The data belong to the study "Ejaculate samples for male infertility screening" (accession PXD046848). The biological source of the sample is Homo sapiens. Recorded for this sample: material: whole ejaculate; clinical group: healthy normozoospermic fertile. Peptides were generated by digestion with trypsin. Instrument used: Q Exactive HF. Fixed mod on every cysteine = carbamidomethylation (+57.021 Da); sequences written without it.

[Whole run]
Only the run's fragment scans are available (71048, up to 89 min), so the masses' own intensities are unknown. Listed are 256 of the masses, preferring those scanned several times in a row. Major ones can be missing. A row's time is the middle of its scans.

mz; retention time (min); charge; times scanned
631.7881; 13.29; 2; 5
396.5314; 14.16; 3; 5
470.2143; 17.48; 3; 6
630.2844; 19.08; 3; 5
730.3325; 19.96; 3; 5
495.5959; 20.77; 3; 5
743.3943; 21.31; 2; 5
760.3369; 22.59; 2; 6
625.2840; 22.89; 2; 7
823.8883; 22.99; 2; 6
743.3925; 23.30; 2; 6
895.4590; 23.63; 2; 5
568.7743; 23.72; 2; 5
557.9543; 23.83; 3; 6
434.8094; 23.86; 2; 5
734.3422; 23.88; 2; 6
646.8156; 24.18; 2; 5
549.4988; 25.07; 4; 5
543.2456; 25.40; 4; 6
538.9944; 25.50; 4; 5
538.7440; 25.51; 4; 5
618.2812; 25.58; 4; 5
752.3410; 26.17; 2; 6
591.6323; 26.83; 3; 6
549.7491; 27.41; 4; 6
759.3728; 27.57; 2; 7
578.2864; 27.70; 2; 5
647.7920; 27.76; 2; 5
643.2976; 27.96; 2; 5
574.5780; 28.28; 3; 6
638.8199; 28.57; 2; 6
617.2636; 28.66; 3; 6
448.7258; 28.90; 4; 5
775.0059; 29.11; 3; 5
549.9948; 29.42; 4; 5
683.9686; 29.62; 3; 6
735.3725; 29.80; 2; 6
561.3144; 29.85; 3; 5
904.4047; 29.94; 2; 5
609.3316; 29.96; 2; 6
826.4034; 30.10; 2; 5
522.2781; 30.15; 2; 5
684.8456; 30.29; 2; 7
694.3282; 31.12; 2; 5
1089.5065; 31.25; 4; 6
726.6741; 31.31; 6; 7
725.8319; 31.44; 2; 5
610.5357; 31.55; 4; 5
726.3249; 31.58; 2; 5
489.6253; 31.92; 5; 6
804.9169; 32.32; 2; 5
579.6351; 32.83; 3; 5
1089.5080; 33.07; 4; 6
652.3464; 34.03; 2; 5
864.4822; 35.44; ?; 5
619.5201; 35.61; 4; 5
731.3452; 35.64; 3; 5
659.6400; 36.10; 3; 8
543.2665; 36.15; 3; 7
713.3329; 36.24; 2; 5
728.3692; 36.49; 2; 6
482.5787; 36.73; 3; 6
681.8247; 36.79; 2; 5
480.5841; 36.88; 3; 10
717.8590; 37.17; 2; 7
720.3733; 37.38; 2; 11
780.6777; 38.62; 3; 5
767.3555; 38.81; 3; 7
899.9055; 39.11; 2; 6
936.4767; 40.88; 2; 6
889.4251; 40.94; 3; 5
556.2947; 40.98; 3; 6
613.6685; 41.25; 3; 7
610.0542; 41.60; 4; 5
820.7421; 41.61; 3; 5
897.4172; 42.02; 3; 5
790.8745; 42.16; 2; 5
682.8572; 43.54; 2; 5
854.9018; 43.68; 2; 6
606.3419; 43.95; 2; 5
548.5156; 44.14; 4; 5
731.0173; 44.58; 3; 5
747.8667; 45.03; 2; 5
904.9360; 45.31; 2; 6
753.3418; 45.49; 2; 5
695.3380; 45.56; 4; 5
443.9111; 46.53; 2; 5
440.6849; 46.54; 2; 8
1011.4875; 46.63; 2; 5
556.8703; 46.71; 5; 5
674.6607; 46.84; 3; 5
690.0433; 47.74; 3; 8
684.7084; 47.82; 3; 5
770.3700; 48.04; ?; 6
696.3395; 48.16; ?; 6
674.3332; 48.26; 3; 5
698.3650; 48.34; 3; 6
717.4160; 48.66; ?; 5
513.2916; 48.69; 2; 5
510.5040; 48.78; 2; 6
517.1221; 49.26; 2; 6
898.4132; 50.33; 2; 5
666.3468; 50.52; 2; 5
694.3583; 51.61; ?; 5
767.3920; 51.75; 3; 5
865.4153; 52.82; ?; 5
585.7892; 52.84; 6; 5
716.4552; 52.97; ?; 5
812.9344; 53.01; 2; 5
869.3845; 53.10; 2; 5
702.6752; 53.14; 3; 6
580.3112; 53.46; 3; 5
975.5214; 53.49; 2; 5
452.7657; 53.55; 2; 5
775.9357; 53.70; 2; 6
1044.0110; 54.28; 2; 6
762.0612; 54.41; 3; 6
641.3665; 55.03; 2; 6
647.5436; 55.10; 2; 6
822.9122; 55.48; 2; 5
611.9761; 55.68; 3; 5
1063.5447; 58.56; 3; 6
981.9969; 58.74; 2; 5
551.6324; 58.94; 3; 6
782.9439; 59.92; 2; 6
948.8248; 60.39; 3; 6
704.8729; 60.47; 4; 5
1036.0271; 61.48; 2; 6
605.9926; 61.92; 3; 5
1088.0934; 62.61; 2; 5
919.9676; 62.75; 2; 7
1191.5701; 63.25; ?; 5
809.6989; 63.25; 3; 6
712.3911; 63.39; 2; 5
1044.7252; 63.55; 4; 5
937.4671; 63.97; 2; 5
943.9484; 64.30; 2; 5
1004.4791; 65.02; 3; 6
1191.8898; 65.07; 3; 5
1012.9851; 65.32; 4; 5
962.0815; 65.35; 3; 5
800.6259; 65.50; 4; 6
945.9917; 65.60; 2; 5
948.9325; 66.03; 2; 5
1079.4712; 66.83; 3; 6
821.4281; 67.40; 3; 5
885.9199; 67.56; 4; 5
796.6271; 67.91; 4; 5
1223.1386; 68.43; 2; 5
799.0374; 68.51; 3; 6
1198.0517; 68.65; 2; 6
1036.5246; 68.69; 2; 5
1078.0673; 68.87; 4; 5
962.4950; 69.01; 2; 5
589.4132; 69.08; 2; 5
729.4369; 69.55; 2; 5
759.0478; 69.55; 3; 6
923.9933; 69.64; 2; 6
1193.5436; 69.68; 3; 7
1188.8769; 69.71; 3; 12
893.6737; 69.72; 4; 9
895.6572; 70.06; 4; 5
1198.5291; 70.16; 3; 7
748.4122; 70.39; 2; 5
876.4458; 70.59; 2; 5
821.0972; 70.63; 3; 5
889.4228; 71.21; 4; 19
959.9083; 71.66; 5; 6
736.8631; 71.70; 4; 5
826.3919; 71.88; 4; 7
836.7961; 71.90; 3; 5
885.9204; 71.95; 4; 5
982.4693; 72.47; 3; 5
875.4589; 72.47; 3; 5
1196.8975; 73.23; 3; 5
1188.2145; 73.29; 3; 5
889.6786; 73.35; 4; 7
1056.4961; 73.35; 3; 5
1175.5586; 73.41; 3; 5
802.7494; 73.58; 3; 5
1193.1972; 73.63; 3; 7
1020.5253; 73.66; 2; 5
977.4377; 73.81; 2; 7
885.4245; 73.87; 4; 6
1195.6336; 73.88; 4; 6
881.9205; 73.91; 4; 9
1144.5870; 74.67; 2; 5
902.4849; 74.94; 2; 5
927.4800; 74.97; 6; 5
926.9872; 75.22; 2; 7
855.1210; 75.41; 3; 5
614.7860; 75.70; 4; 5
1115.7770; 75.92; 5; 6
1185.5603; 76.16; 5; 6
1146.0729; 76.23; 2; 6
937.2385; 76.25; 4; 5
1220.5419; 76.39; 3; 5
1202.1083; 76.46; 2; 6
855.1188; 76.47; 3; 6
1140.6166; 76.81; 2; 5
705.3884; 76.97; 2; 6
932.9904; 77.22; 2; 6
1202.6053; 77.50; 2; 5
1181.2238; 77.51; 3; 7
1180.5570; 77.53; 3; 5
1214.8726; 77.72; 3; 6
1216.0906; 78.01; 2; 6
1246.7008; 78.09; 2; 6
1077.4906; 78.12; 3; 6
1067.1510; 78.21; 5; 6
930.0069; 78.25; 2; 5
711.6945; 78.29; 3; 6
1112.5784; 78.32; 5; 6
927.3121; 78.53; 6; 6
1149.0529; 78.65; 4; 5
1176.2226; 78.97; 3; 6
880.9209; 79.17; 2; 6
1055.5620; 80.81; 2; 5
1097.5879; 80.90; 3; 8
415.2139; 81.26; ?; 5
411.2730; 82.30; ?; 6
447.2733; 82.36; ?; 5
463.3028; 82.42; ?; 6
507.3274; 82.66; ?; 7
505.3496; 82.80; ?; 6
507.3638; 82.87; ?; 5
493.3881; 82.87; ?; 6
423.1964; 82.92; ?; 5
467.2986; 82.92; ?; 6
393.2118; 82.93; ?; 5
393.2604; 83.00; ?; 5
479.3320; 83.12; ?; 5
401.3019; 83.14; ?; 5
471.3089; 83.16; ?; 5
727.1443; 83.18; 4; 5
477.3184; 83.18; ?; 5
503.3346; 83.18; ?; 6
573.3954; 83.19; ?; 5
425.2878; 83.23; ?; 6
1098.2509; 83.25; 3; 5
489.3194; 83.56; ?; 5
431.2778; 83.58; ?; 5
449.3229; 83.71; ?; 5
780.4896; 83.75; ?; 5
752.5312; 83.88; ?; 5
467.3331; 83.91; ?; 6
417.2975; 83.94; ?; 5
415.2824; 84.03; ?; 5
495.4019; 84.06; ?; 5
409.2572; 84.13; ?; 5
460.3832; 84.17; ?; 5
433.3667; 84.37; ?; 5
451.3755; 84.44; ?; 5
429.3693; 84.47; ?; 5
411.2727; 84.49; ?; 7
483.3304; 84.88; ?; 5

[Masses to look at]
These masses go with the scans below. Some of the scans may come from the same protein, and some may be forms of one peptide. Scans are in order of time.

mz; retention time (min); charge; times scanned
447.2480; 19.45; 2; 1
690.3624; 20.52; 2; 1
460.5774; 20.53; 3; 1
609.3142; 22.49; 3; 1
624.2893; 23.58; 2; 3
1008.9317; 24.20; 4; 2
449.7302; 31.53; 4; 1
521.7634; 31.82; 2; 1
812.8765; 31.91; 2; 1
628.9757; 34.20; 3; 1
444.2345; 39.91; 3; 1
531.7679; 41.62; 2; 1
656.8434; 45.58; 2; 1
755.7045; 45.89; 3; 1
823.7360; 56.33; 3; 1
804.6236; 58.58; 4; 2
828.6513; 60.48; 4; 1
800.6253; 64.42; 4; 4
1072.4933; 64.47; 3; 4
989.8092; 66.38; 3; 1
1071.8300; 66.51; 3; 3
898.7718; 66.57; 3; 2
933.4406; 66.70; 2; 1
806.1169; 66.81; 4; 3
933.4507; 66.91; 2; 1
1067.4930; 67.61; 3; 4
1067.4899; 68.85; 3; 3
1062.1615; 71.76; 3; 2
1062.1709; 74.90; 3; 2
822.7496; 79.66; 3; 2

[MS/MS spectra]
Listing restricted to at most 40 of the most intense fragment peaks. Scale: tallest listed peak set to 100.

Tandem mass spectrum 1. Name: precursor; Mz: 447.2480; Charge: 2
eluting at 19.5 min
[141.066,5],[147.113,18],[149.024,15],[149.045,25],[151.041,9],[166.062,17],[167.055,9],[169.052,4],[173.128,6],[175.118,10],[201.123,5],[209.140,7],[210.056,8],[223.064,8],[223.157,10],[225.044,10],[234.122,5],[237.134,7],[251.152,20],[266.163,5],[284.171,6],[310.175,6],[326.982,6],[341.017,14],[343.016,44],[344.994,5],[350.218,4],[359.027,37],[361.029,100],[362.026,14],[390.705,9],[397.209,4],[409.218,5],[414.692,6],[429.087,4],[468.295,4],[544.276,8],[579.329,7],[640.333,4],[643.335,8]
Marked peaks: 147.113 y(1)+, 223.157 a(2)+, 251.152 b(2)+, 310.175 y(2)+, 350.218 b(3)+, 390.705 y(6)++, 397.209 y(3)+, 544.276 y(4)+, 643.335 y(5)+
Putative IDs:
* IHVFSYK (prob. 99%)

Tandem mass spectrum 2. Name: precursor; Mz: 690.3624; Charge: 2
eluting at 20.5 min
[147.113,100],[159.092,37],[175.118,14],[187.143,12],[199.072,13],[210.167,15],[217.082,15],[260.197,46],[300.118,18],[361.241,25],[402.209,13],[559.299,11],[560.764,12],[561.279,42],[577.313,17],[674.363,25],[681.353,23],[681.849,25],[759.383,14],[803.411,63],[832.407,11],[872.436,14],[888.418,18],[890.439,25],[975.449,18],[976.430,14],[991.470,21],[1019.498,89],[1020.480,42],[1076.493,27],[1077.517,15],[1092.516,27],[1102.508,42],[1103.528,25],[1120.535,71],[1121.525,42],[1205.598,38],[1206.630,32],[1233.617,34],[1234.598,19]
Marked peaks: 147.113 y(1)+, 199.072 internal-ES-H2O, 217.082 internal-ES, 260.197 y(2)+, 361.241 y(3)+, 402.209 b(6)++, 559.299 y(5)-H2O+, 560.764 b(9)++, 561.279 b(4)+, 577.313 y(5)+, 674.363 b(5)+, 681.353 precursor-H2O++, 681.849 precursor-NH3++, 803.411 b(6)+, 872.436 b(7)-H2O+, 890.439 b(7)+, 1019.498 b(8)+, 1102.508 b(9)-H2O+, 1120.535 b(9)+, 1205.598 y(10)-H2O+, 1233.617 b(10)+
Putative IDs:
* RFQELESETLK (prob. 99%)

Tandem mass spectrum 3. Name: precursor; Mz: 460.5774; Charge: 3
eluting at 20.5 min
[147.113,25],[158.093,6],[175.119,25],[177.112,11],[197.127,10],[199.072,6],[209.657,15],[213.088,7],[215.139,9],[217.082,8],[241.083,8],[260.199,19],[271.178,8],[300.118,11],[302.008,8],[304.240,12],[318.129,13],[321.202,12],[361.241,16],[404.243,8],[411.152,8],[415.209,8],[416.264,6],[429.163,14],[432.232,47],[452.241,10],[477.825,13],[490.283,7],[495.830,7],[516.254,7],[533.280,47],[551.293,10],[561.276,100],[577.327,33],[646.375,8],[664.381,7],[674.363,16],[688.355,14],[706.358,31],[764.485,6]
The same neutral mass as scan 2, at another charge and at about the same time. Shared peaks include that scan's b(4)+, b(5)+, y(1)+, y(2)+, y(3)+ and y(5)+.
Marked peaks: 147.113 y(1)+, 197.127 internal-TL-H2O, 199.072 internal-ES-H2O, 215.139 internal-TL, 217.082 internal-ES, 260.199 y(2)+, 300.118 internal-SET-H2O, 318.129 internal-SET, 361.241 y(3)+, 404.243 a(3)+, 415.209 b(3)-NH3+, 432.232 b(3)+, 490.283 y(4)+, 533.280 a(4)+, 561.276 b(4)+, 577.327 y(5)+, 674.363 b(5)+, 688.355 y(6)-H2O+, 706.358 y(6)+
Putative IDs:
* RFQELESETLK (prob. 99%)

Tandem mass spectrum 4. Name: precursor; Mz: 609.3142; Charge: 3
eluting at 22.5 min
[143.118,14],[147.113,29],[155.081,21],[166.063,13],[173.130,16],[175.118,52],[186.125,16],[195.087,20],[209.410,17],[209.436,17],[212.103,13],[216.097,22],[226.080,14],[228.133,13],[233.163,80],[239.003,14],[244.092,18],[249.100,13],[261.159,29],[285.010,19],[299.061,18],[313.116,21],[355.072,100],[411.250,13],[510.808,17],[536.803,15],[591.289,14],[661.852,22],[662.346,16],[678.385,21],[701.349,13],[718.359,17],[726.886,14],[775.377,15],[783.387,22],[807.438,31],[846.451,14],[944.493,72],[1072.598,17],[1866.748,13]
Marked peaks: 175.118 y(1)+, 216.097 internal-NE-CO, 228.133 internal-LN, 233.163 a(2)+, 244.092 internal-NE, 261.159 b(2)+, 536.803 y(8)++, 591.289 b(5)+, 661.852 y(10)++, 678.385 y(5)+, 783.387 y(12)++, 807.438 y(6)+, 944.493 y(7)+, 1072.598 y(8)+
Putative IDs:
* FLNESYKHEQVYIR (prob. 99%)

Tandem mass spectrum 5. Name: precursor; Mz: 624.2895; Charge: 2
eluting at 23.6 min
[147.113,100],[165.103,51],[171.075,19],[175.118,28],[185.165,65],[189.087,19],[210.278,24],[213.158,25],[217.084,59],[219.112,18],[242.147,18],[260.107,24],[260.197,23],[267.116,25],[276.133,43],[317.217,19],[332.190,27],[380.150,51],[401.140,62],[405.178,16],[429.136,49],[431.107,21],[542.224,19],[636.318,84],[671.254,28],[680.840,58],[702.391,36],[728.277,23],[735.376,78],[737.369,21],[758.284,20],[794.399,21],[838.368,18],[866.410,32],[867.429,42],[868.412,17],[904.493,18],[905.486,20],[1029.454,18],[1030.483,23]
Against scan 2, the neutral mass is about 132.15 Da lighter. The peaks in common include scan 2's y(1)+ and y(2)+. Moved by the same mass: scan 2's b(4)+ to 429.136 (b(3)+ here), b(5)+ to 542.224 (b(4)+ here), b(6)+ to 671.254 (b(5)+ here), b(7)+ to 758.284 (b(6)+ here).
Marked peaks: 147.113 y(1)+, 260.197 y(2)+, 276.133 b(2)+, 401.140 a(3)+, 429.136 b(3)+, 542.224 b(4)+, 671.254 b(5)+, 758.284 b(6)+
Putative IDs:
* FQELESETLK, carrying an aluminium ion in place of three protons (+23.958 Da) at an undetermined site (prob. 90%)

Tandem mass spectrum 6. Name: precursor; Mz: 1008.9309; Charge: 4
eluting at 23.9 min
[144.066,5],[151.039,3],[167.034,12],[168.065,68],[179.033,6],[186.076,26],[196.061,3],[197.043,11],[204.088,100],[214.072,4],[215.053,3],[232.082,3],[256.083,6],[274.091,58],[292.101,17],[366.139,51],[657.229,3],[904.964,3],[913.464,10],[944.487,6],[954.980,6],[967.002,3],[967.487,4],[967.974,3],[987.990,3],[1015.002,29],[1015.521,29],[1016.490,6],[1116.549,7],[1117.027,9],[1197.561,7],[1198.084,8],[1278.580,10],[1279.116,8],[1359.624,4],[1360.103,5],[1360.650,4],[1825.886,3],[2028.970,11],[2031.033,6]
Marked peaks: none
Putative IDs: unassigned

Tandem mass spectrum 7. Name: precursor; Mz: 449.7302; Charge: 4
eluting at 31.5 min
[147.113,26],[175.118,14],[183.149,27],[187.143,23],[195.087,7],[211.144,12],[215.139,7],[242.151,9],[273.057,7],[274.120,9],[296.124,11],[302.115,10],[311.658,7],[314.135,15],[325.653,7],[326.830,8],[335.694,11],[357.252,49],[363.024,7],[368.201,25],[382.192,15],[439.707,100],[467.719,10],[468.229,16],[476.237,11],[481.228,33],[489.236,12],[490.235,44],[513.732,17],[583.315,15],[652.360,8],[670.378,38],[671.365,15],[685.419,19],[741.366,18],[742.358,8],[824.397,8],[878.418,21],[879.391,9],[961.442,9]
Marked peaks: 147.113 y(1)+, 183.149 internal-PI-CO, 195.087 b(2)+, 211.144 internal-PI, 296.124 internal-PTD-H2O, 314.135 internal-PTD, 325.653 b(6)++, 335.694 y(6)++, 357.252 y(3)+, 382.192 b(7)++, 439.707 b(8)++, 481.228 b(9)-H2O++, 490.235 b(9)++, 652.360 y(6)-H2O+, 670.378 y(6)+, 878.418 b(8)+, 961.442 b(9)-H2O+
Putative IDs:
* HGDRSPIDTFPTDPIK (prob. 99%)

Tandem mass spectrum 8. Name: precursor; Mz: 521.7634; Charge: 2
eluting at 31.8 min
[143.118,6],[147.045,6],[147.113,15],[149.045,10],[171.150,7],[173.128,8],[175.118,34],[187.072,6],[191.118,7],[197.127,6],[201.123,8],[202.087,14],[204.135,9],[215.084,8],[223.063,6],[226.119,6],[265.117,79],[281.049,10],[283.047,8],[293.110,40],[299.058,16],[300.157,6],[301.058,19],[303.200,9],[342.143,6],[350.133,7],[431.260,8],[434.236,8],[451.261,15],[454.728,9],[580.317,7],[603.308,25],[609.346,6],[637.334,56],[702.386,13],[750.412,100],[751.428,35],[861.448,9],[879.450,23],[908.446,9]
Marked peaks: 175.118 y(1)+, 187.072 internal-GE, 265.117 a(2)+, 293.110 b(2)+, 350.133 internal-GEY, 434.236 y(3)-NH3+, 451.261 y(3)+, 580.317 y(4)+, 637.334 y(5)+, 750.412 y(6)+, 861.448 y(7)-H2O+, 879.450 y(7)+
Putative IDs:
* YELGEYIR (prob. 99%)

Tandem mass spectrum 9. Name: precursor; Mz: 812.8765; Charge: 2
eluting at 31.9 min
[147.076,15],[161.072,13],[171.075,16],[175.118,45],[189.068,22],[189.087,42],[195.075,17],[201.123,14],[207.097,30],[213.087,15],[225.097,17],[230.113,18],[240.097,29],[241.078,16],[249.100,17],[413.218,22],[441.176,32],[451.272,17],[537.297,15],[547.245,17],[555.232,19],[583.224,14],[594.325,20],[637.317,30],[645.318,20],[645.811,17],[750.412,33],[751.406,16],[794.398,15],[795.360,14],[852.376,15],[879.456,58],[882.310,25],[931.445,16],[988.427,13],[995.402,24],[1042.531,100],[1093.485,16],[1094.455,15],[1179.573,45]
Relative to scan 8, the neutral mass is about 582.23 Da heavier. The peaks in common include scan 8's y(1)+, y(3)+, y(6)+ and y(7)+.
Marked peaks: 161.072 a(2)+, 175.118 y(1)+, 189.068 b(2)+, 451.272 y(3)+, 555.232 a(5)+, 583.224 b(5)+, 645.318 y(10)-H2O++, 645.811 y(10)-NH3++, 750.412 y(6)+, 879.456 y(7)+, 988.427 b(8)+, 1042.531 y(8)+, 1179.573 y(9)+
Putative IDs:
* GMEQHYELGEYIR (prob. 99%)

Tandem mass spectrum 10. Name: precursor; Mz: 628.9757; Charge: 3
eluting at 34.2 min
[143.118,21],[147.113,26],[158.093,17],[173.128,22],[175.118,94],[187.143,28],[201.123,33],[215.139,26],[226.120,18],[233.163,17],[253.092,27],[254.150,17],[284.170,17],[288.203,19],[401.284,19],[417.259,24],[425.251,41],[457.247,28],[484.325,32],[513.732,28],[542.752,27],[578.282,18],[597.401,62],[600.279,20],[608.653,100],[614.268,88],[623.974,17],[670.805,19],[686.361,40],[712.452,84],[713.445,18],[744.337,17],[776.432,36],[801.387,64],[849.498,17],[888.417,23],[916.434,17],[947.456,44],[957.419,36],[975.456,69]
Marked peaks: 147.113 y(1)+, 187.143 a(2)+, 215.139 b(2)+, 254.150 b(3)-H2O+, 284.170 y(2)+, 600.279 y(11)-H2O++
Putative IDs:
* ITGLDPAGPM[Oxidation]FEGADIHK (prob. 60%)

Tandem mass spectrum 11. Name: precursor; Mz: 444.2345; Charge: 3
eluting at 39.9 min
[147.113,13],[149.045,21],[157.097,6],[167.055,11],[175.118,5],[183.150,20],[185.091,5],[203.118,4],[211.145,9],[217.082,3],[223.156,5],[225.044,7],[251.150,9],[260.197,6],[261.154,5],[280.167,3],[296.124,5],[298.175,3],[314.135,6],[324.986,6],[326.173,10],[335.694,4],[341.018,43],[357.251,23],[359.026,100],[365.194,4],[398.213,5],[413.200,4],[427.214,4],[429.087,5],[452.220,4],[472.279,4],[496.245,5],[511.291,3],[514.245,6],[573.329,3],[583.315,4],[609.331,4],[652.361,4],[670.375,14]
Against scan 7, this peptide measures about 465.21 Da lighter. The peaks in common include scan 7's y(1)+, y(3)+, y(6)+ and y(6)++. Moved by the same mass: scan 7's b(8)+ to 413.200 (b(4)+ here).
Marked peaks: 147.113 y(1)+, 157.097 a(2)+, 185.091 b(2)+, 260.197 y(2)+, 280.167 b(3)-H2O+, 296.124 internal-PTD-H2O, 298.175 b(3)+, 314.135 internal-PTD, 326.173 internal-PID, 335.694 y(6)++, 357.251 y(3)+, 413.200 b(4)+, 472.279 y(4)+, 496.245 b(5)-H2O+, 514.245 b(5)+, 573.329 y(5)+, 652.361 y(6)-H2O+, 670.375 y(6)+
Putative IDs:
* SPIDTFPTDPIK (prob. 99%)

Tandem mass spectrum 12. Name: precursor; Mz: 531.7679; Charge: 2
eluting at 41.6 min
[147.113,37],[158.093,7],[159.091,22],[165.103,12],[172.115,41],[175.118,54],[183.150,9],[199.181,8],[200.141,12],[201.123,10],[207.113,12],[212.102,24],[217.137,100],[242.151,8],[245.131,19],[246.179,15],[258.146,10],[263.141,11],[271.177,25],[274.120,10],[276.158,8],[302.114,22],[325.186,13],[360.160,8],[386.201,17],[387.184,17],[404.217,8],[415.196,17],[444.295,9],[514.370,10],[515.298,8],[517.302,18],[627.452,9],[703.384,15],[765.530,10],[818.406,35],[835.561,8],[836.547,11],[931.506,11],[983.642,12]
Marked peaks: 147.113 y(1)+, 159.091 immonium W, 217.137 a(2)+, 242.151 internal-LQ, 245.131 b(2)+, 258.146 y(2)-H2O+, 274.120 internal-DW-CO, 276.158 y(2)+, 302.114 internal-DW, 360.160 b(3)+, 386.201 y(3)-H2O+, 387.184 y(3)-NH3+, 404.217 y(3)+, 517.302 y(4)+, 703.384 y(5)+, 818.406 y(6)+, 931.506 y(7)+
Putative IDs:
* MLDWLQEK (prob. 99%)

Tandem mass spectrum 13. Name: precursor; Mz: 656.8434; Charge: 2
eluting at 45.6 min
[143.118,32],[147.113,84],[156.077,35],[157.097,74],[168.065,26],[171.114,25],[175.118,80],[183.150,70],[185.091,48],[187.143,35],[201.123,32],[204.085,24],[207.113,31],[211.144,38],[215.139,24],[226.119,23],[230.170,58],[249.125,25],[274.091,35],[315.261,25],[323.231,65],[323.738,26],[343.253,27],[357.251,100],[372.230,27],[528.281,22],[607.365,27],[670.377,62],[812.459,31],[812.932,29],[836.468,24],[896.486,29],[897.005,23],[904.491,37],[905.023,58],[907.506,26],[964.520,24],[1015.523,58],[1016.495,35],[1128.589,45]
Marked peaks: 147.113 y(1)+, 157.097 a(2)+, 185.091 b(2)+, 357.251 y(3)+, 670.377 y(6)+, 1015.523 y(9)+, 1128.589 y(10)+
Putative IDs:
* SPIDT[Dehydrated]FPTDPIK (prob. 20%)
* SPID[Dehydrated]TFPTDPIK (prob. 15%)
Positional isomers that this scan does not fully resolve.

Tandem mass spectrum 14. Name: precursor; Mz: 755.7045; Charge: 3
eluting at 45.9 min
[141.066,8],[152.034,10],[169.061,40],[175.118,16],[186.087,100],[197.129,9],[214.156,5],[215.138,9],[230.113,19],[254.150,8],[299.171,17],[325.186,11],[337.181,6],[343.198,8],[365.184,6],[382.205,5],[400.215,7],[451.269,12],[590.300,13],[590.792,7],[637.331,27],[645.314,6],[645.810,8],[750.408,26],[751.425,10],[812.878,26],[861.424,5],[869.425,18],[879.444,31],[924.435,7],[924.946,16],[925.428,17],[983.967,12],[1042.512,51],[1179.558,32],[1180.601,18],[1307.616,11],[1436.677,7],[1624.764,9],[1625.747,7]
Against scan 9, this peptide measures about 640.35 Da heavier. Shared peaks include that scan's y(1)+, y(3)+, y(6)+, y(7)+, y(8)+ and y(9)+.
Marked peaks: 169.061 b(2)-NH3+, 175.118 y(1)+, 186.087 b(2)+, 197.129 internal-LT-H2O, 215.138 internal-LT, 230.113 internal-TQ, 299.171 b(3)+, 325.186 internal-QLT-H2O, 343.198 internal-QLT, 382.205 b(4)-H2O+, 400.215 b(4)+, 451.269 y(3)+, 590.300 y(9)++, 637.331 y(5)+, 645.314 y(10)-H2O++, 645.810 y(10)-NH3++, 750.408 y(6)+, 812.878 y(13)++, 869.425 y(14)++, 879.444 y(7)+, 924.435 y(15)-H2O++, 924.946 y(15)-NH3++, 983.967 y(16)++, 1042.512 y(8)+, 1179.558 y(9)+, 1307.616 y(10)+, 1436.677 y(11)+, 1624.764 y(13)+
Putative IDs:
* GQLTQLGMEQHYELGEYIR (prob. 99%)

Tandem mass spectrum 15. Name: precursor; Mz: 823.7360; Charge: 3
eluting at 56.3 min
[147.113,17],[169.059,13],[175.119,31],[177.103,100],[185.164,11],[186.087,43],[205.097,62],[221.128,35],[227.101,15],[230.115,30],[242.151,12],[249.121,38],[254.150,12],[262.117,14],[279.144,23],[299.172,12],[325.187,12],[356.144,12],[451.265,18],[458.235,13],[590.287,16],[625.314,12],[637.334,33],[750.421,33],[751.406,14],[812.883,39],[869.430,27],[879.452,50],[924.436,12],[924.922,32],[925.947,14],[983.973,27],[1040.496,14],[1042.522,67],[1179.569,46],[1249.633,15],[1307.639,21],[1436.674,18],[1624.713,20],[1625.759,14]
Relative to scan 14, this peptide measures about 204.09 Da heavier. Recurring here: that scan's y(8)+, y(9)+, y(9)++, y(10)+, y(11)+, y(13)++, y(14)++ and y(16)++.
Marked peaks: 175.119 y(1)+, 177.103 a(2)+, 186.087 internal-GQ, 205.097 b(2)+, 230.115 internal-TQ, 242.151 internal-QL, 262.117 b(3)+, 299.172 internal-GQL, 451.265 y(3)+, 590.287 y(9)++, 637.334 y(5)+, 750.421 y(6)+, 812.883 y(13)++, 869.430 y(14)++, 879.452 y(7)+, 924.436 y(15)-H2O++, 924.922 y(15)-NH3++, 983.973 y(16)++, 1040.496 y(17)++, 1042.522 y(8)+, 1179.569 y(9)+, 1307.639 y(10)+, 1436.674 y(11)+, 1624.713 y(13)+
Putative IDs:
* GFGQLTQLGMEQHYELGEYIR (prob. 99%)

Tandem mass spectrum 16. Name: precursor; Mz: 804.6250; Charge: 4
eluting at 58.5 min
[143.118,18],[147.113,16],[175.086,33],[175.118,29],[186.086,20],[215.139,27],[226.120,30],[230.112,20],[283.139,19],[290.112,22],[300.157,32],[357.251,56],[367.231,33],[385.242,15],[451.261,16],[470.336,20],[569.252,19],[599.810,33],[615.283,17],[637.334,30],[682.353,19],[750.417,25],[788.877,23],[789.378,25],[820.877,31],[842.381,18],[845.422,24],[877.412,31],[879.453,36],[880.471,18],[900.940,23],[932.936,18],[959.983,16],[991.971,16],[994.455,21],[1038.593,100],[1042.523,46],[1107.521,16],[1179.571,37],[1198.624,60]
Marked peaks: 175.118 y(1)+, 283.139 internal-PQG, 300.157 internal-ELG, 451.261 y(3)+, 637.334 y(5)+, 750.417 y(6)+, 788.877 y(13)-CH4SO++, 789.378 y(13)-CH4SO++ M+1, 820.877 y(13)++, 877.412 y(14)++, 879.453 y(7)+, 932.936 y(15)-NH3++, 991.971 y(16)++, 1042.523 y(8)+, 1179.571 y(9)+
Putative IDs:
* ESSW[Oxidation]PQGFGQLTQLGM[Oxidation]EQHYELGEYIR (prob. 30%)

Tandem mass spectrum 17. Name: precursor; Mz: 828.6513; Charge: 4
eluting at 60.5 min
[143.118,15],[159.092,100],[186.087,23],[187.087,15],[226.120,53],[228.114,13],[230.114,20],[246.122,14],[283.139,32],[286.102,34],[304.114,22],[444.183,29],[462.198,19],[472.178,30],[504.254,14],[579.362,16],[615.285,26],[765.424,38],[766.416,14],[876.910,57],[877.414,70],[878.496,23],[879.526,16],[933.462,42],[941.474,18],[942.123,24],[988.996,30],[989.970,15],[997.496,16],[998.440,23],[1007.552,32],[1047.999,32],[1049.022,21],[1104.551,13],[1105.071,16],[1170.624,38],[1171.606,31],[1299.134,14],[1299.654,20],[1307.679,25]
Marked peaks: 159.092 immonium W, 186.087 internal-QG, 226.120 internal-PQ, 230.114 internal-TQ, 283.139 internal-PQG, 286.102 b(3)-H2O+, 304.114 b(3)+, 472.178 b(4)-H2O+, 579.362 y(4)+, 615.285 internal-PQGFGQ, 765.424 y(6)+, 876.910 y(14)++, 877.414 y(14)++ M+1, 878.496 y(7)+, 933.462 y(15)++, 941.474 y(24)+++, 988.996 y(16)-NH3++, 997.496 y(16)++, 1007.552 y(8)+, 1047.999 y(17)++, 1104.551 y(18)++, 1170.624 y(9)+, 1299.134 y(22)++, 1307.679 y(10)+
Putative IDs:
* ESSWPQGFGQLTQLGMEQHYELGEYIRK (prob. 99%)

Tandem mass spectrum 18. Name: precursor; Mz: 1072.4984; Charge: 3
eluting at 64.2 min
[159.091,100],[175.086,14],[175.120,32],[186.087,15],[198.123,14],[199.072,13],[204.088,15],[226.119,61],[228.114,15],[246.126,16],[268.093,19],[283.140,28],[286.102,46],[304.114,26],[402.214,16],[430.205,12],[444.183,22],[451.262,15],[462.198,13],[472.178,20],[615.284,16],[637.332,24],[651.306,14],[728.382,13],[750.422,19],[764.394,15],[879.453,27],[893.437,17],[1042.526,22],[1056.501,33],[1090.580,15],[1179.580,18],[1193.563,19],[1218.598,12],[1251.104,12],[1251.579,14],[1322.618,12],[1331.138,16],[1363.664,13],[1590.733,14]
Marked peaks: 159.091 immonium W, 175.120 y(1)+, 186.087 internal-QG, 198.123 internal-PQ-CO, 199.072 b(2)-H2O+, 226.119 internal-PQ, 283.140 internal-PQG, 286.102 b(3)-H2O+, 304.114 b(3)+, 451.262 y(3)+, 472.178 b(4)-H2O+, 637.332 y(5)+, 750.422 y(6)+, 879.453 y(7)+, 1042.526 y(8)+, 1056.501 y(17)++, 1179.580 y(9)+, 1251.104 y(21)++, 1363.664 y(23)++
Putative IDs:
* ESSWPQGFGQLTQLGM[Dioxidation]EQHYELGEYIR (prob. 35%)

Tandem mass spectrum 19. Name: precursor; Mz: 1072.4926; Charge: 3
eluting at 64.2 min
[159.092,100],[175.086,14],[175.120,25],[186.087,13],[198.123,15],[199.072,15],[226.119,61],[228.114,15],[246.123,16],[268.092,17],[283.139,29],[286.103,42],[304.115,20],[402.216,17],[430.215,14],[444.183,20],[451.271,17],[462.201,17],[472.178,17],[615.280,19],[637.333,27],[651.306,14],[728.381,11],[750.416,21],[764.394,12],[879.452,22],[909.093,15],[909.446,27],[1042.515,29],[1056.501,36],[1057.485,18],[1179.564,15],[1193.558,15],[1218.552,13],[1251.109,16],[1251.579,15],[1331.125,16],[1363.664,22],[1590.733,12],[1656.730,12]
Marked peaks: 159.092 immonium W, 175.120 y(1)+, 186.087 internal-QG, 198.123 internal-PQ-CO, 199.072 b(2)-H2O+, 226.119 internal-PQ, 283.139 internal-PQG, 286.103 b(3)-H2O+, 304.115 b(3)+, 451.271 y(3)+, 462.201 internal-QLGM[Dioxidation], 472.178 b(4)-H2O+, 637.333 y(5)+, 750.416 y(6)+, 879.452 y(7)+, 1042.515 y(8)+, 1056.501 y(17)++, 1179.564 y(9)+, 1251.109 y(21)++, 1363.664 y(23)++, 1656.730 y(13)+
Putative IDs:
* ESSWPQGFGQLTQLGM[Dioxidation]EQHYELGEYIR (prob. 40%)

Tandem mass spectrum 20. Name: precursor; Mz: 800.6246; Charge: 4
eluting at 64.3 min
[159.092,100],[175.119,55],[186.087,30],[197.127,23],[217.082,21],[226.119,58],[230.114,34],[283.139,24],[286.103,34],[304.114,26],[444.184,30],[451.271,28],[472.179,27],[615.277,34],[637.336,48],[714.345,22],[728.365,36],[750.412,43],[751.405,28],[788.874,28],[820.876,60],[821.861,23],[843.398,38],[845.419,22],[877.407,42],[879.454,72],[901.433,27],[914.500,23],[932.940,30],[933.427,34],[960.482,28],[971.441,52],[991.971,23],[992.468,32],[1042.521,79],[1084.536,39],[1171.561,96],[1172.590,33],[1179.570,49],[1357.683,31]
Relative to scan 17, the neutral mass is about 112.11 Da lighter. Recurring here: scan 17's b(3)+. Shifted by that mass, divided by the ion's charge: that scan's y(14)++ to 820.876 (y(13)++ here), y(15)++ to 877.407 (y(14)++ here).
Marked peaks: 159.092 immonium W, 175.119 y(1)+, 186.087 internal-QG, 217.082 b(2)+, 226.119 internal-PQ, 230.114 internal-TQ, 283.139 internal-PQG, 286.103 b(3)-H2O+, 304.114 b(3)+, 451.271 y(3)+, 472.179 b(4)-H2O+, 637.336 y(5)+, 750.412 y(6)+, 788.874 y(13)-CH4SO++, 820.876 y(13)++, 845.419 y(14)-CH4SO++, 877.407 y(14)++, 879.454 y(7)+, 932.940 y(15)-NH3++, 991.971 y(16)++, 992.468 y(16)++ M+1, 1042.521 y(8)+, 1179.570 y(9)+
Putative IDs:
* ESSWPQGFGQLTQLGM[Oxidation]EQHYELGEYIR (prob. 90%)

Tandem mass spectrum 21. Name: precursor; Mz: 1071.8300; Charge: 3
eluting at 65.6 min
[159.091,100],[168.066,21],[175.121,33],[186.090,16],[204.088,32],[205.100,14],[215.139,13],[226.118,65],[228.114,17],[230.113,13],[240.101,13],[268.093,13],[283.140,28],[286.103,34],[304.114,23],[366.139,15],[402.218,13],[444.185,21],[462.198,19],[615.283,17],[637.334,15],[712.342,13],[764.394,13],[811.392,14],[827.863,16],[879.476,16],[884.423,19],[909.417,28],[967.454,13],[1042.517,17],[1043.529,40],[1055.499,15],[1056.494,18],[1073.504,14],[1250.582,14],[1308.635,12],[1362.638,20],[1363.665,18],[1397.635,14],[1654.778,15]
Marked peaks: 159.091 immonium W, 175.121 y(1)+, 283.140 internal-PQG, 286.103 b(3)-H2O+, 304.114 b(3)+, 637.334 y(5)+, 884.423 y(14)++, 1042.517 y(8)+, 1055.499 y(17)++, 1362.638 y(23)++, 1654.778 y(13)+
Putative IDs:
* ESSWPQGFGQLTQLGM[Oxidation]E[Methyl]QHYELGEYIR (prob. 35%)

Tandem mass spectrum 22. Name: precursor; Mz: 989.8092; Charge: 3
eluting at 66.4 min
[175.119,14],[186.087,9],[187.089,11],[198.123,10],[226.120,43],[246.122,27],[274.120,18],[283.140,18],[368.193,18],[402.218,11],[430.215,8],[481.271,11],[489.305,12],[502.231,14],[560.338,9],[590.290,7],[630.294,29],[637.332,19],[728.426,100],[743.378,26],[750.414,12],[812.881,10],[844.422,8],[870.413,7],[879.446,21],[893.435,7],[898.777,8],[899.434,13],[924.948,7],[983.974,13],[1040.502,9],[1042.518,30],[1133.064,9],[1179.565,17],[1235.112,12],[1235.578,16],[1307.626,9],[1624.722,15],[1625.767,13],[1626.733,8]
Compared with scan 15, the neutral mass is about 498.22 Da heavier. The peaks in common include that scan's y(8)+, y(9)+, y(9)++, y(10)+, y(13)+, y(13)++, y(16)++ and y(17)++.
Marked peaks: 175.119 y(1)+, 246.122 a(2)+, 274.120 b(2)+, 283.140 internal-PQG, 590.290 y(9)++, 637.332 y(5)+, 750.414 y(6)+, 812.881 y(13)++, 879.446 y(7)+, 924.948 y(15)-NH3++, 983.974 y(16)++, 1040.502 y(17)++, 1042.518 y(8)+, 1133.064 y(19)++, 1179.565 y(9)+, 1235.112 y(21)++, 1307.626 y(10)+, 1624.722 y(13)+
Putative IDs:
* SWPQGFGQLTQLGMEQHYELGEYIR (prob. 99%)

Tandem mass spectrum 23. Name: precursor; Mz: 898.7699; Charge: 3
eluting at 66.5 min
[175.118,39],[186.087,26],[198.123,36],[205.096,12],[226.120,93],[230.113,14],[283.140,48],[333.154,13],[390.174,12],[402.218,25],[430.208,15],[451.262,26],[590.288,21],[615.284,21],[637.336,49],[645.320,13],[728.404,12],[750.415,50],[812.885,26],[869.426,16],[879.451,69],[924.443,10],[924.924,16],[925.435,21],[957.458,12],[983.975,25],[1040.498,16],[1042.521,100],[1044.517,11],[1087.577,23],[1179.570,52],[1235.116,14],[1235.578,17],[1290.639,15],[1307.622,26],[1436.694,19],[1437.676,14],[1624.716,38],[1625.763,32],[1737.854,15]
Relative to scan 15, this peptide measures about 225.10 Da heavier. Recurring here: scan 15's y(9)++, y(10)+, y(11)+, y(13)+, y(13)++, y(14)++, y(16)++ and y(17)++. Shifted by that mass: scan 15's b(2)+ to 430.208 (b(4)+ here).
Marked peaks: 175.118 y(1)+, 186.087 internal-QG, 198.123 a(2)+, 205.096 internal-GF, 226.120 b(2)+, 230.113 internal-TQ, 283.140 b(3)+, 333.154 internal-QGF, 390.174 internal-QGFG, 430.208 b(4)+, 451.262 y(3)+, 590.288 y(9)++, 615.284 b(6)+, 637.336 y(5)+, 645.320 y(10)-H2O++, 750.415 y(6)+, 812.885 y(13)++, 869.426 y(14)++, 879.451 y(7)+, 924.443 y(15)-H2O++, 924.924 y(15)-NH3++, 983.975 y(16)++, 1040.498 y(17)++, 1042.521 y(8)+, 1179.570 y(9)+, 1235.116 y(21)++, 1290.639 y(22)-NH3++, 1307.622 y(10)+, 1436.694 y(11)+, 1624.716 y(13)+, 1737.854 y(14)+
Putative IDs:
* PQGFGQLTQLGMEQHYELGEYIR (prob. 99%)

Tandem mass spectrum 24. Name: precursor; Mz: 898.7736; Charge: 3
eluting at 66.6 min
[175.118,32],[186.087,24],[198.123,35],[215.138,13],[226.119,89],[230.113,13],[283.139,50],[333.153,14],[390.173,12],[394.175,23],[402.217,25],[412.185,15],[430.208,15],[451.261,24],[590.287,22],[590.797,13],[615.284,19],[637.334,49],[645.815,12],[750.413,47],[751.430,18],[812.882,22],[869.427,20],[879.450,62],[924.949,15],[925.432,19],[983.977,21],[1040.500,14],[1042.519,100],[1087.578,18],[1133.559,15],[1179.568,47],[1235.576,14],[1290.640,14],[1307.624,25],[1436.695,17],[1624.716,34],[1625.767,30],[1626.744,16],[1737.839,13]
Same precursor as scan 23 and at about the same time. The peaks in common include that scan's y(10)+, y(11)+, y(13)+, y(13)++, y(14)+, y(14)++, y(16)++ and y(17)++.
Marked peaks: 175.118 y(1)+, 186.087 internal-QG, 198.123 a(2)+, 215.138 internal-LT, 226.119 b(2)+, 230.113 internal-TQ, 283.139 b(3)+, 333.153 internal-QGF, 430.208 b(4)+, 451.261 y(3)+, 590.287 y(9)++, 615.284 b(6)+, 637.334 y(5)+, 645.815 y(10)-NH3++, 750.413 y(6)+, 812.882 y(13)++, 869.427 y(14)++, 879.450 y(7)+, 924.949 y(15)-NH3++, 983.977 y(16)++, 1040.500 y(17)++, 1042.519 y(8)+, 1179.568 y(9)+, 1307.624 y(10)+, 1436.695 y(11)+, 1624.716 y(13)+, 1737.839 y(14)+
Putative IDs:
* PQGFGQLTQLGMEQHYELGEYIR (prob. 99%)

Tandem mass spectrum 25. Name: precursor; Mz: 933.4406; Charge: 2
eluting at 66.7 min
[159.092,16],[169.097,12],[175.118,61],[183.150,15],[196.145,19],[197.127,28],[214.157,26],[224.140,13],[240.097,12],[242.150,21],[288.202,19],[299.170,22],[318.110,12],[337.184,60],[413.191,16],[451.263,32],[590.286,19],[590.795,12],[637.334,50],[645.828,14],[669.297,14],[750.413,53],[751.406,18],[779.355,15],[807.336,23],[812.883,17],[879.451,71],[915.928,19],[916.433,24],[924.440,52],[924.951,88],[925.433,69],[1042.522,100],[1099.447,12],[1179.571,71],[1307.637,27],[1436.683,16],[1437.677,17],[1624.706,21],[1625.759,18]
Against scan 9, this peptide measures about 241.13 Da heavier. Recurring here: that scan's y(1)+, y(3)+, y(6)+, y(7)+, y(8)+ and y(9)+.
Marked peaks: 175.118 y(1)+, 214.157 a(2)+, 224.140 b(2)-H2O+, 242.150 b(2)+, 288.202 y(2)+, 299.170 b(3)+, 318.110 internal-GME, 413.191 b(4)-NH3+, 451.263 y(3)+, 590.286 y(9)++, 637.334 y(5)+, 669.297 b(6)-H2O+, 750.413 y(6)+, 807.336 b(7)-NH3+, 812.883 y(13)++, 879.451 y(7)+, 924.440 precursor-H2O++, 924.951 precursor-NH3++, 1042.522 y(8)+, 1099.447 b(9)-NH3+, 1179.571 y(9)+, 1307.637 y(10)+, 1436.683 y(11)+, 1437.677 y(11)+ M+1
Putative IDs:
* QLGMEQHYELGEYIR (prob. 99%)

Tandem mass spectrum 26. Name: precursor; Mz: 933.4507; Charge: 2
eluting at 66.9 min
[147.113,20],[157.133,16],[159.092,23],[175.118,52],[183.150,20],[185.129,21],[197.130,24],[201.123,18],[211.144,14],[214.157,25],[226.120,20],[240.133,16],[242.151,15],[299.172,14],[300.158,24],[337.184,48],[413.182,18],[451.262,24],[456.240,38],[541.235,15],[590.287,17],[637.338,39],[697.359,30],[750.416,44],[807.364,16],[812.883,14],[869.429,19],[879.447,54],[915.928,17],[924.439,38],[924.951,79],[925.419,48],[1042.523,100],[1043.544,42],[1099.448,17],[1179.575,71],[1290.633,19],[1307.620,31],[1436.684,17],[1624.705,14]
Same precursor as scan 25 and at about the same time. The peaks in common include scan 25's y(6)+, y(7)+, y(8)+, y(9)+, y(9)++, y(10)+, y(11)+ and y(13)++.
Marked peaks: 175.118 y(1)+, 214.157 a(2)+, 242.151 b(2)+, 299.172 b(3)+, 300.158 internal-ELG, 413.182 b(4)-NH3+, 451.262 y(3)+, 541.235 b(5)-H2O+, 590.287 y(9)++, 637.338 y(5)+, 750.416 y(6)+, 812.883 y(13)++, 869.429 y(14)++, 879.447 y(7)+, 924.439 precursor-H2O++, 924.951 precursor-NH3++, 1042.523 y(8)+, 1099.448 b(9)-NH3+, 1179.575 y(9)+, 1290.633 y(10)-NH3+, 1307.620 y(10)+, 1436.684 y(11)+
Putative IDs:
* QLGMEQHYELGEYIR (prob. 99%)

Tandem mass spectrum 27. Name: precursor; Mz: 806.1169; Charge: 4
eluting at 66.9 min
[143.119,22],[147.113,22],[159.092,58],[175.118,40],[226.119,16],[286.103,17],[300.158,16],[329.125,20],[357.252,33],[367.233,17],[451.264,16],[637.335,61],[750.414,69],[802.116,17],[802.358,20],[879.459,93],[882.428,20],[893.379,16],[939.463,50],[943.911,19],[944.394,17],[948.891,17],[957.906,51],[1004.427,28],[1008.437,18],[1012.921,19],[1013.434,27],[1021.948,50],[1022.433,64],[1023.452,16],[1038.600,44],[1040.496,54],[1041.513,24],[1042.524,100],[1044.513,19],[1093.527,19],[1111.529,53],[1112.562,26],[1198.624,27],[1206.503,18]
Marked peaks: 159.092 immonium W, 175.118 y(1)+, 286.103 b(3)-H2O+, 300.158 internal-ELG, 451.264 y(3)+, 637.335 y(5)+, 750.414 y(6)+, 879.459 y(7)+, 943.911 y(15)-NH3++, 1042.524 y(8)+
Putative IDs:
* ESSWPQGFGQLTQLGM[Oxidation]EQHYELGEYIR and a sodium ion in place of a proton (+21.982 Da), position not fixed by the fragments (prob. 30%)
* ESSW[Oxidation]PQGFGQLTQLGMEQHYELGEYIR, carrying a sodium ion in place of a proton (+21.982 Da) at an undetermined site (prob. 10%)
Positional isomers that this scan does not fully resolve.

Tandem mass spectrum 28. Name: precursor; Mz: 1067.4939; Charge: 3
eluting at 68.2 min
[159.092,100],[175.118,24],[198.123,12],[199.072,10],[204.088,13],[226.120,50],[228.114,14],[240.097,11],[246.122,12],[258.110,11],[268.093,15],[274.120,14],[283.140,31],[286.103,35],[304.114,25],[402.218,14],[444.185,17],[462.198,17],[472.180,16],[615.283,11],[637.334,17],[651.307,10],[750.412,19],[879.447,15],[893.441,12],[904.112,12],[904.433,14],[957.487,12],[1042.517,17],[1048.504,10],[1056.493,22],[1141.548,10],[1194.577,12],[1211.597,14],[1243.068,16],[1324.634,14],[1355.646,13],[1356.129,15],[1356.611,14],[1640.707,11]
Marked peaks: 159.092 immonium W, 175.118 y(1)+, 198.123 internal-PQ-CO, 199.072 b(2)-H2O+, 226.120 internal-PQ, 240.097 internal-EQ-H2O, 258.110 internal-EQ, 283.140 internal-PQG, 286.103 b(3)-H2O+, 304.114 b(3)+, 472.180 b(4)-H2O+, 615.283 internal-PQGFGQ, 637.334 y(5)+, 750.412 y(6)+, 879.447 y(7)+, 1042.517 y(8)+, 1048.504 y(17)++, 1355.646 y(23)++
Putative IDs:
* ESSWPQGFGQLTQLGM[Oxidation]EQHYELGEYIR at M+1 (prob. 50%)
* ESSWPQGFGQ[Deamidated]LTQLGM[Oxidation]EQHYELGEYIR (prob. 25%)
* ESSWPQ[Deamidated]GFGQLTQLGM[Oxidation]EQHYELGEYIR (prob. 10%)

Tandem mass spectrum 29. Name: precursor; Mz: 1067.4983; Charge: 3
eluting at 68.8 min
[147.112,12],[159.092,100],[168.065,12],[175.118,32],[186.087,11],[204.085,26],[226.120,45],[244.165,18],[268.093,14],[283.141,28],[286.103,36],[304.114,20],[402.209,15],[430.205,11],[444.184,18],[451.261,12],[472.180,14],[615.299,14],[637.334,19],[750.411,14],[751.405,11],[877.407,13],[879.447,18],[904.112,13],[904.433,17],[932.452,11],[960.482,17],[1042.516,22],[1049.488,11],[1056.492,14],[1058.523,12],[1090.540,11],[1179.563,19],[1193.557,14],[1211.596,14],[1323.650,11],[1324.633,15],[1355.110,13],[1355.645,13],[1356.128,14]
Marked peaks: 159.092 immonium W, 175.118 y(1)+, 186.087 internal-QG, 226.120 internal-PQ, 283.141 internal-PQG, 286.103 b(3)-H2O+, 304.114 b(3)+, 430.205 internal-PQGF, 451.261 y(3)+, 472.180 b(4)-H2O+, 637.334 y(5)+, 750.411 y(6)+, 877.407 y(14)++, 879.447 y(7)+, 932.452 y(15)-H2O++, 1042.516 y(8)+, 1179.563 y(9)+, 1323.650 y(23)-CH4SO++, 1355.645 y(23)++
Putative IDs:
* ESSWPQGFGQLTQLGM[Oxidation]EQHYELGEYIR at M+1 (prob. 85%)

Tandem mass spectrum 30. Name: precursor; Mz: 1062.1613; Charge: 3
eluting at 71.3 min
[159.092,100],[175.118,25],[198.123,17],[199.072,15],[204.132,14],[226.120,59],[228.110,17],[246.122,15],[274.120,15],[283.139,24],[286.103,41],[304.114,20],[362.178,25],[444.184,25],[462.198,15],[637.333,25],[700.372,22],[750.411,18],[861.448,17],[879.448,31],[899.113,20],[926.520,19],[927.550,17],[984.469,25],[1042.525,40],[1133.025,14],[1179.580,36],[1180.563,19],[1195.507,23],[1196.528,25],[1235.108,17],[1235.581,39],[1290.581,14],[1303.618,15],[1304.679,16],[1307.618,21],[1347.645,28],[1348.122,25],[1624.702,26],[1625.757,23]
Relative to scan 20, this peptide measures about 15.01 Da lighter. Shared peaks include scan 20's b(3)+, y(1)+, y(5)+, y(6)+, y(7)+, y(8)+ and y(9)+. Shifted by that mass, divided by the ion's charge: that scan's y(16)++ to 984.469.
Marked peaks: 159.092 immonium W, 175.118 y(1)+, 198.123 internal-PQ-CO, 199.072 b(2)-H2O+, 226.120 internal-PQ, 283.139 internal-PQG, 286.103 b(3)-H2O+, 304.114 b(3)+, 637.333 y(5)+, 750.411 y(6)+, 861.448 y(7)-H2O+, 879.448 y(7)+, 984.469 y(16)++, 1042.525 y(8)+, 1179.580 y(9)+, 1235.581 y(21)++, 1307.618 y(10)+, 1348.122 y(23)++
Putative IDs:
* ESSWPQGFGQLTQ[Deamidated]LGMEQHYELGEYIR (prob. 55%)
* ESSWPQGFGQ[Deamidated]LTQLGMEQHYELGEYIR (prob. 10%)
* ESSWPQGFGQLTQLGMEQHYELGEYIR at M+1 (prob. 10%)

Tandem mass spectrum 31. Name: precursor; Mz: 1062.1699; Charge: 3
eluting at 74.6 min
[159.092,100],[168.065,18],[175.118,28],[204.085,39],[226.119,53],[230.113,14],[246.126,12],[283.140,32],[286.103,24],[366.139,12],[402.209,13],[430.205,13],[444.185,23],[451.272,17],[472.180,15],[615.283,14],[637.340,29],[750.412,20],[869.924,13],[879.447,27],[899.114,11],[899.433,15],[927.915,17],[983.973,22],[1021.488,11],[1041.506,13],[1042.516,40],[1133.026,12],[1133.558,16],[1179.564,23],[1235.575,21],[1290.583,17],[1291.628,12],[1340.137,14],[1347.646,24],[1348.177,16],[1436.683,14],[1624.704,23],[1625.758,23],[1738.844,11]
Marked peaks: 159.092 immonium W, 175.118 y(1)+, 226.119 internal-PQ, 230.113 internal-TQ, 283.140 internal-PQG, 286.103 b(3)-H2O+, 430.205 internal-PQGF, 451.272 y(3)+, 472.180 b(4)-H2O+, 615.283 internal-PQGFGQ, 637.340 y(5)+, 750.412 y(6)+, 879.447 y(7)+, 983.973 y(16)++, 1042.516 y(8)+, 1179.564 y(9)+, 1347.646 y(23)++, 1436.683 y(11)+
Putative IDs:
* ESSWPQGFGQLTQLGMEQHYELGEYIR at M+1 (prob. 80%)

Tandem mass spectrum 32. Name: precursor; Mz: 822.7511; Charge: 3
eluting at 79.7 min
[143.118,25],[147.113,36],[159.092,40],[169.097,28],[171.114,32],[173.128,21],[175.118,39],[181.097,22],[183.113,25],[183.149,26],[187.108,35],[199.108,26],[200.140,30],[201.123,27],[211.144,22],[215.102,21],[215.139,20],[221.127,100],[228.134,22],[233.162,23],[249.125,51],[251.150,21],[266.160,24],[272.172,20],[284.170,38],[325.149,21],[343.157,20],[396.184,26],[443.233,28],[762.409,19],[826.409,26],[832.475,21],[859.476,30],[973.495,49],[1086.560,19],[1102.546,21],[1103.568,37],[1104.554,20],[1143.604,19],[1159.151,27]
Marked peaks: 147.113 y(1)+, 159.092 immonium W, 221.127 a(2)+, 249.125 b(2)+, 266.160 y(2)-H2O+, 284.170 y(2)+, 826.409 y(6)+, 973.495 y(7)+, 1086.560 y(8)+, 1103.568 b(9)+, 1143.604 y(9)+
Putative IDs:
* TFFIIHGWTMSGIFENWLHK at M+2 (prob. 90%)

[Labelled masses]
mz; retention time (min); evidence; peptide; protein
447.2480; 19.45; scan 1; IHVFSYK; LIPG
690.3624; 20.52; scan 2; RFQELESETLK; ACP3
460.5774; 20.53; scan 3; RFQELESETLK; ACP3
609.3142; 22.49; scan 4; FLNESYKHEQVYIR; ACP3
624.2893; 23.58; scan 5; FQELESETLK and an aluminium ion in place of three protons (+23.958 Da), position not fixed by the fragments; ACP3
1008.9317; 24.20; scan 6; unknown; -
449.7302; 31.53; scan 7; HGDRSPIDTFPTDPIK; ACP3
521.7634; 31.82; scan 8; YELGEYIR; ACP3
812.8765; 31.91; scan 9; GMEQHYELGEYIR; ACP3
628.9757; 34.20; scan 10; ITGLDPAGPM[Oxidation]FEGADIHK (uncertain); LIPG, if the peptide is right
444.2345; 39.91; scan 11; SPIDTFPTDPIK; ACP3
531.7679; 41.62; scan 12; MLDWLQEK; LIPG
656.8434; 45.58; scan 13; SPIDT[Dehydrated]FPTDPIK (only a guess); ACP3, if the peptide is right
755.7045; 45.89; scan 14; GQLTQLGMEQHYELGEYIR; ACP3
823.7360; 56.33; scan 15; GFGQLTQLGMEQHYELGEYIR; ACP3
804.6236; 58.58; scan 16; ESSW[Oxidation]PQGFGQLTQLGM[Oxidation]EQHYELGEYIR (only a guess); ACP3, if the peptide is right
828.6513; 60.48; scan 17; ESSWPQGFGQLTQLGMEQHYELGEYIRK; ACP3
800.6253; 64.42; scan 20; ESSWPQGFGQLTQLGM[Oxidation]EQHYELGEYIR; ACP3
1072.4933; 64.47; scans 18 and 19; ESSWPQGFGQLTQLGM[Dioxidation]EQHYELGEYIR (only a guess); ACP3, if the peptide is right
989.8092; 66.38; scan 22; SWPQGFGQLTQLGMEQHYELGEYIR; ACP3
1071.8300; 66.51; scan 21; ESSWPQGFGQLTQLGM[Oxidation]E[Methyl]QHYELGEYIR (only a guess); ACP3, if the peptide is right
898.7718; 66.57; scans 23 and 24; PQGFGQLTQLGMEQHYELGEYIR; ACP3
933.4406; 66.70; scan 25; QLGMEQHYELGEYIR; ACP3
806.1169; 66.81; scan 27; ESSWPQGFGQLTQLGM[Oxidation]EQHYELGEYIR and a sodium ion in place of a proton (+21.982 Da), position not fixed by the fragments (only a guess); ACP3, if the peptide is right
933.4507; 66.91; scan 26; QLGMEQHYELGEYIR; ACP3
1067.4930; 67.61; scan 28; ESSWPQGFGQLTQLGM[Oxidation]EQHYELGEYIR at M+1 (modification uncertain); ACP3
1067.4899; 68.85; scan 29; ESSWPQGFGQLTQLGM[Oxidation]EQHYELGEYIR at M+1; ACP3
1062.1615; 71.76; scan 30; ESSWPQGFGQLTQ[Deamidated]LGMEQHYELGEYIR (uncertain); ACP3, if the peptide is right
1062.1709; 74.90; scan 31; ESSWPQGFGQLTQLGMEQHYELGEYIR at M+1 (uncertain); ACP3, if the peptide is right
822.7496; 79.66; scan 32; TFFIIHGWTMSGIFENWLHK at M+2; LIPG

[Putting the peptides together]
- Scans 1, 12 and 32: 3 peptides of Endothelial lipase (LIPG, Q9Y5X9). These scans cover residues 85-104, 148-155 and 353-359 of its 500 residues. Scan 10 may belong here too.
- Scans 2, 3, 4, 5, 7, 8, 9, 11, 14, 15, 17, 20, 22, 23, 24, 25, 26, 28 and 29: 14 peptides of Prostatic acid phosphatase (ACP3, P15309). These scans cover residues 44-87, 92-105 and 163-173 of its 386 residues. Scans 13, 16, 18, 19, 21, 27, 30 and 31 may belong here too.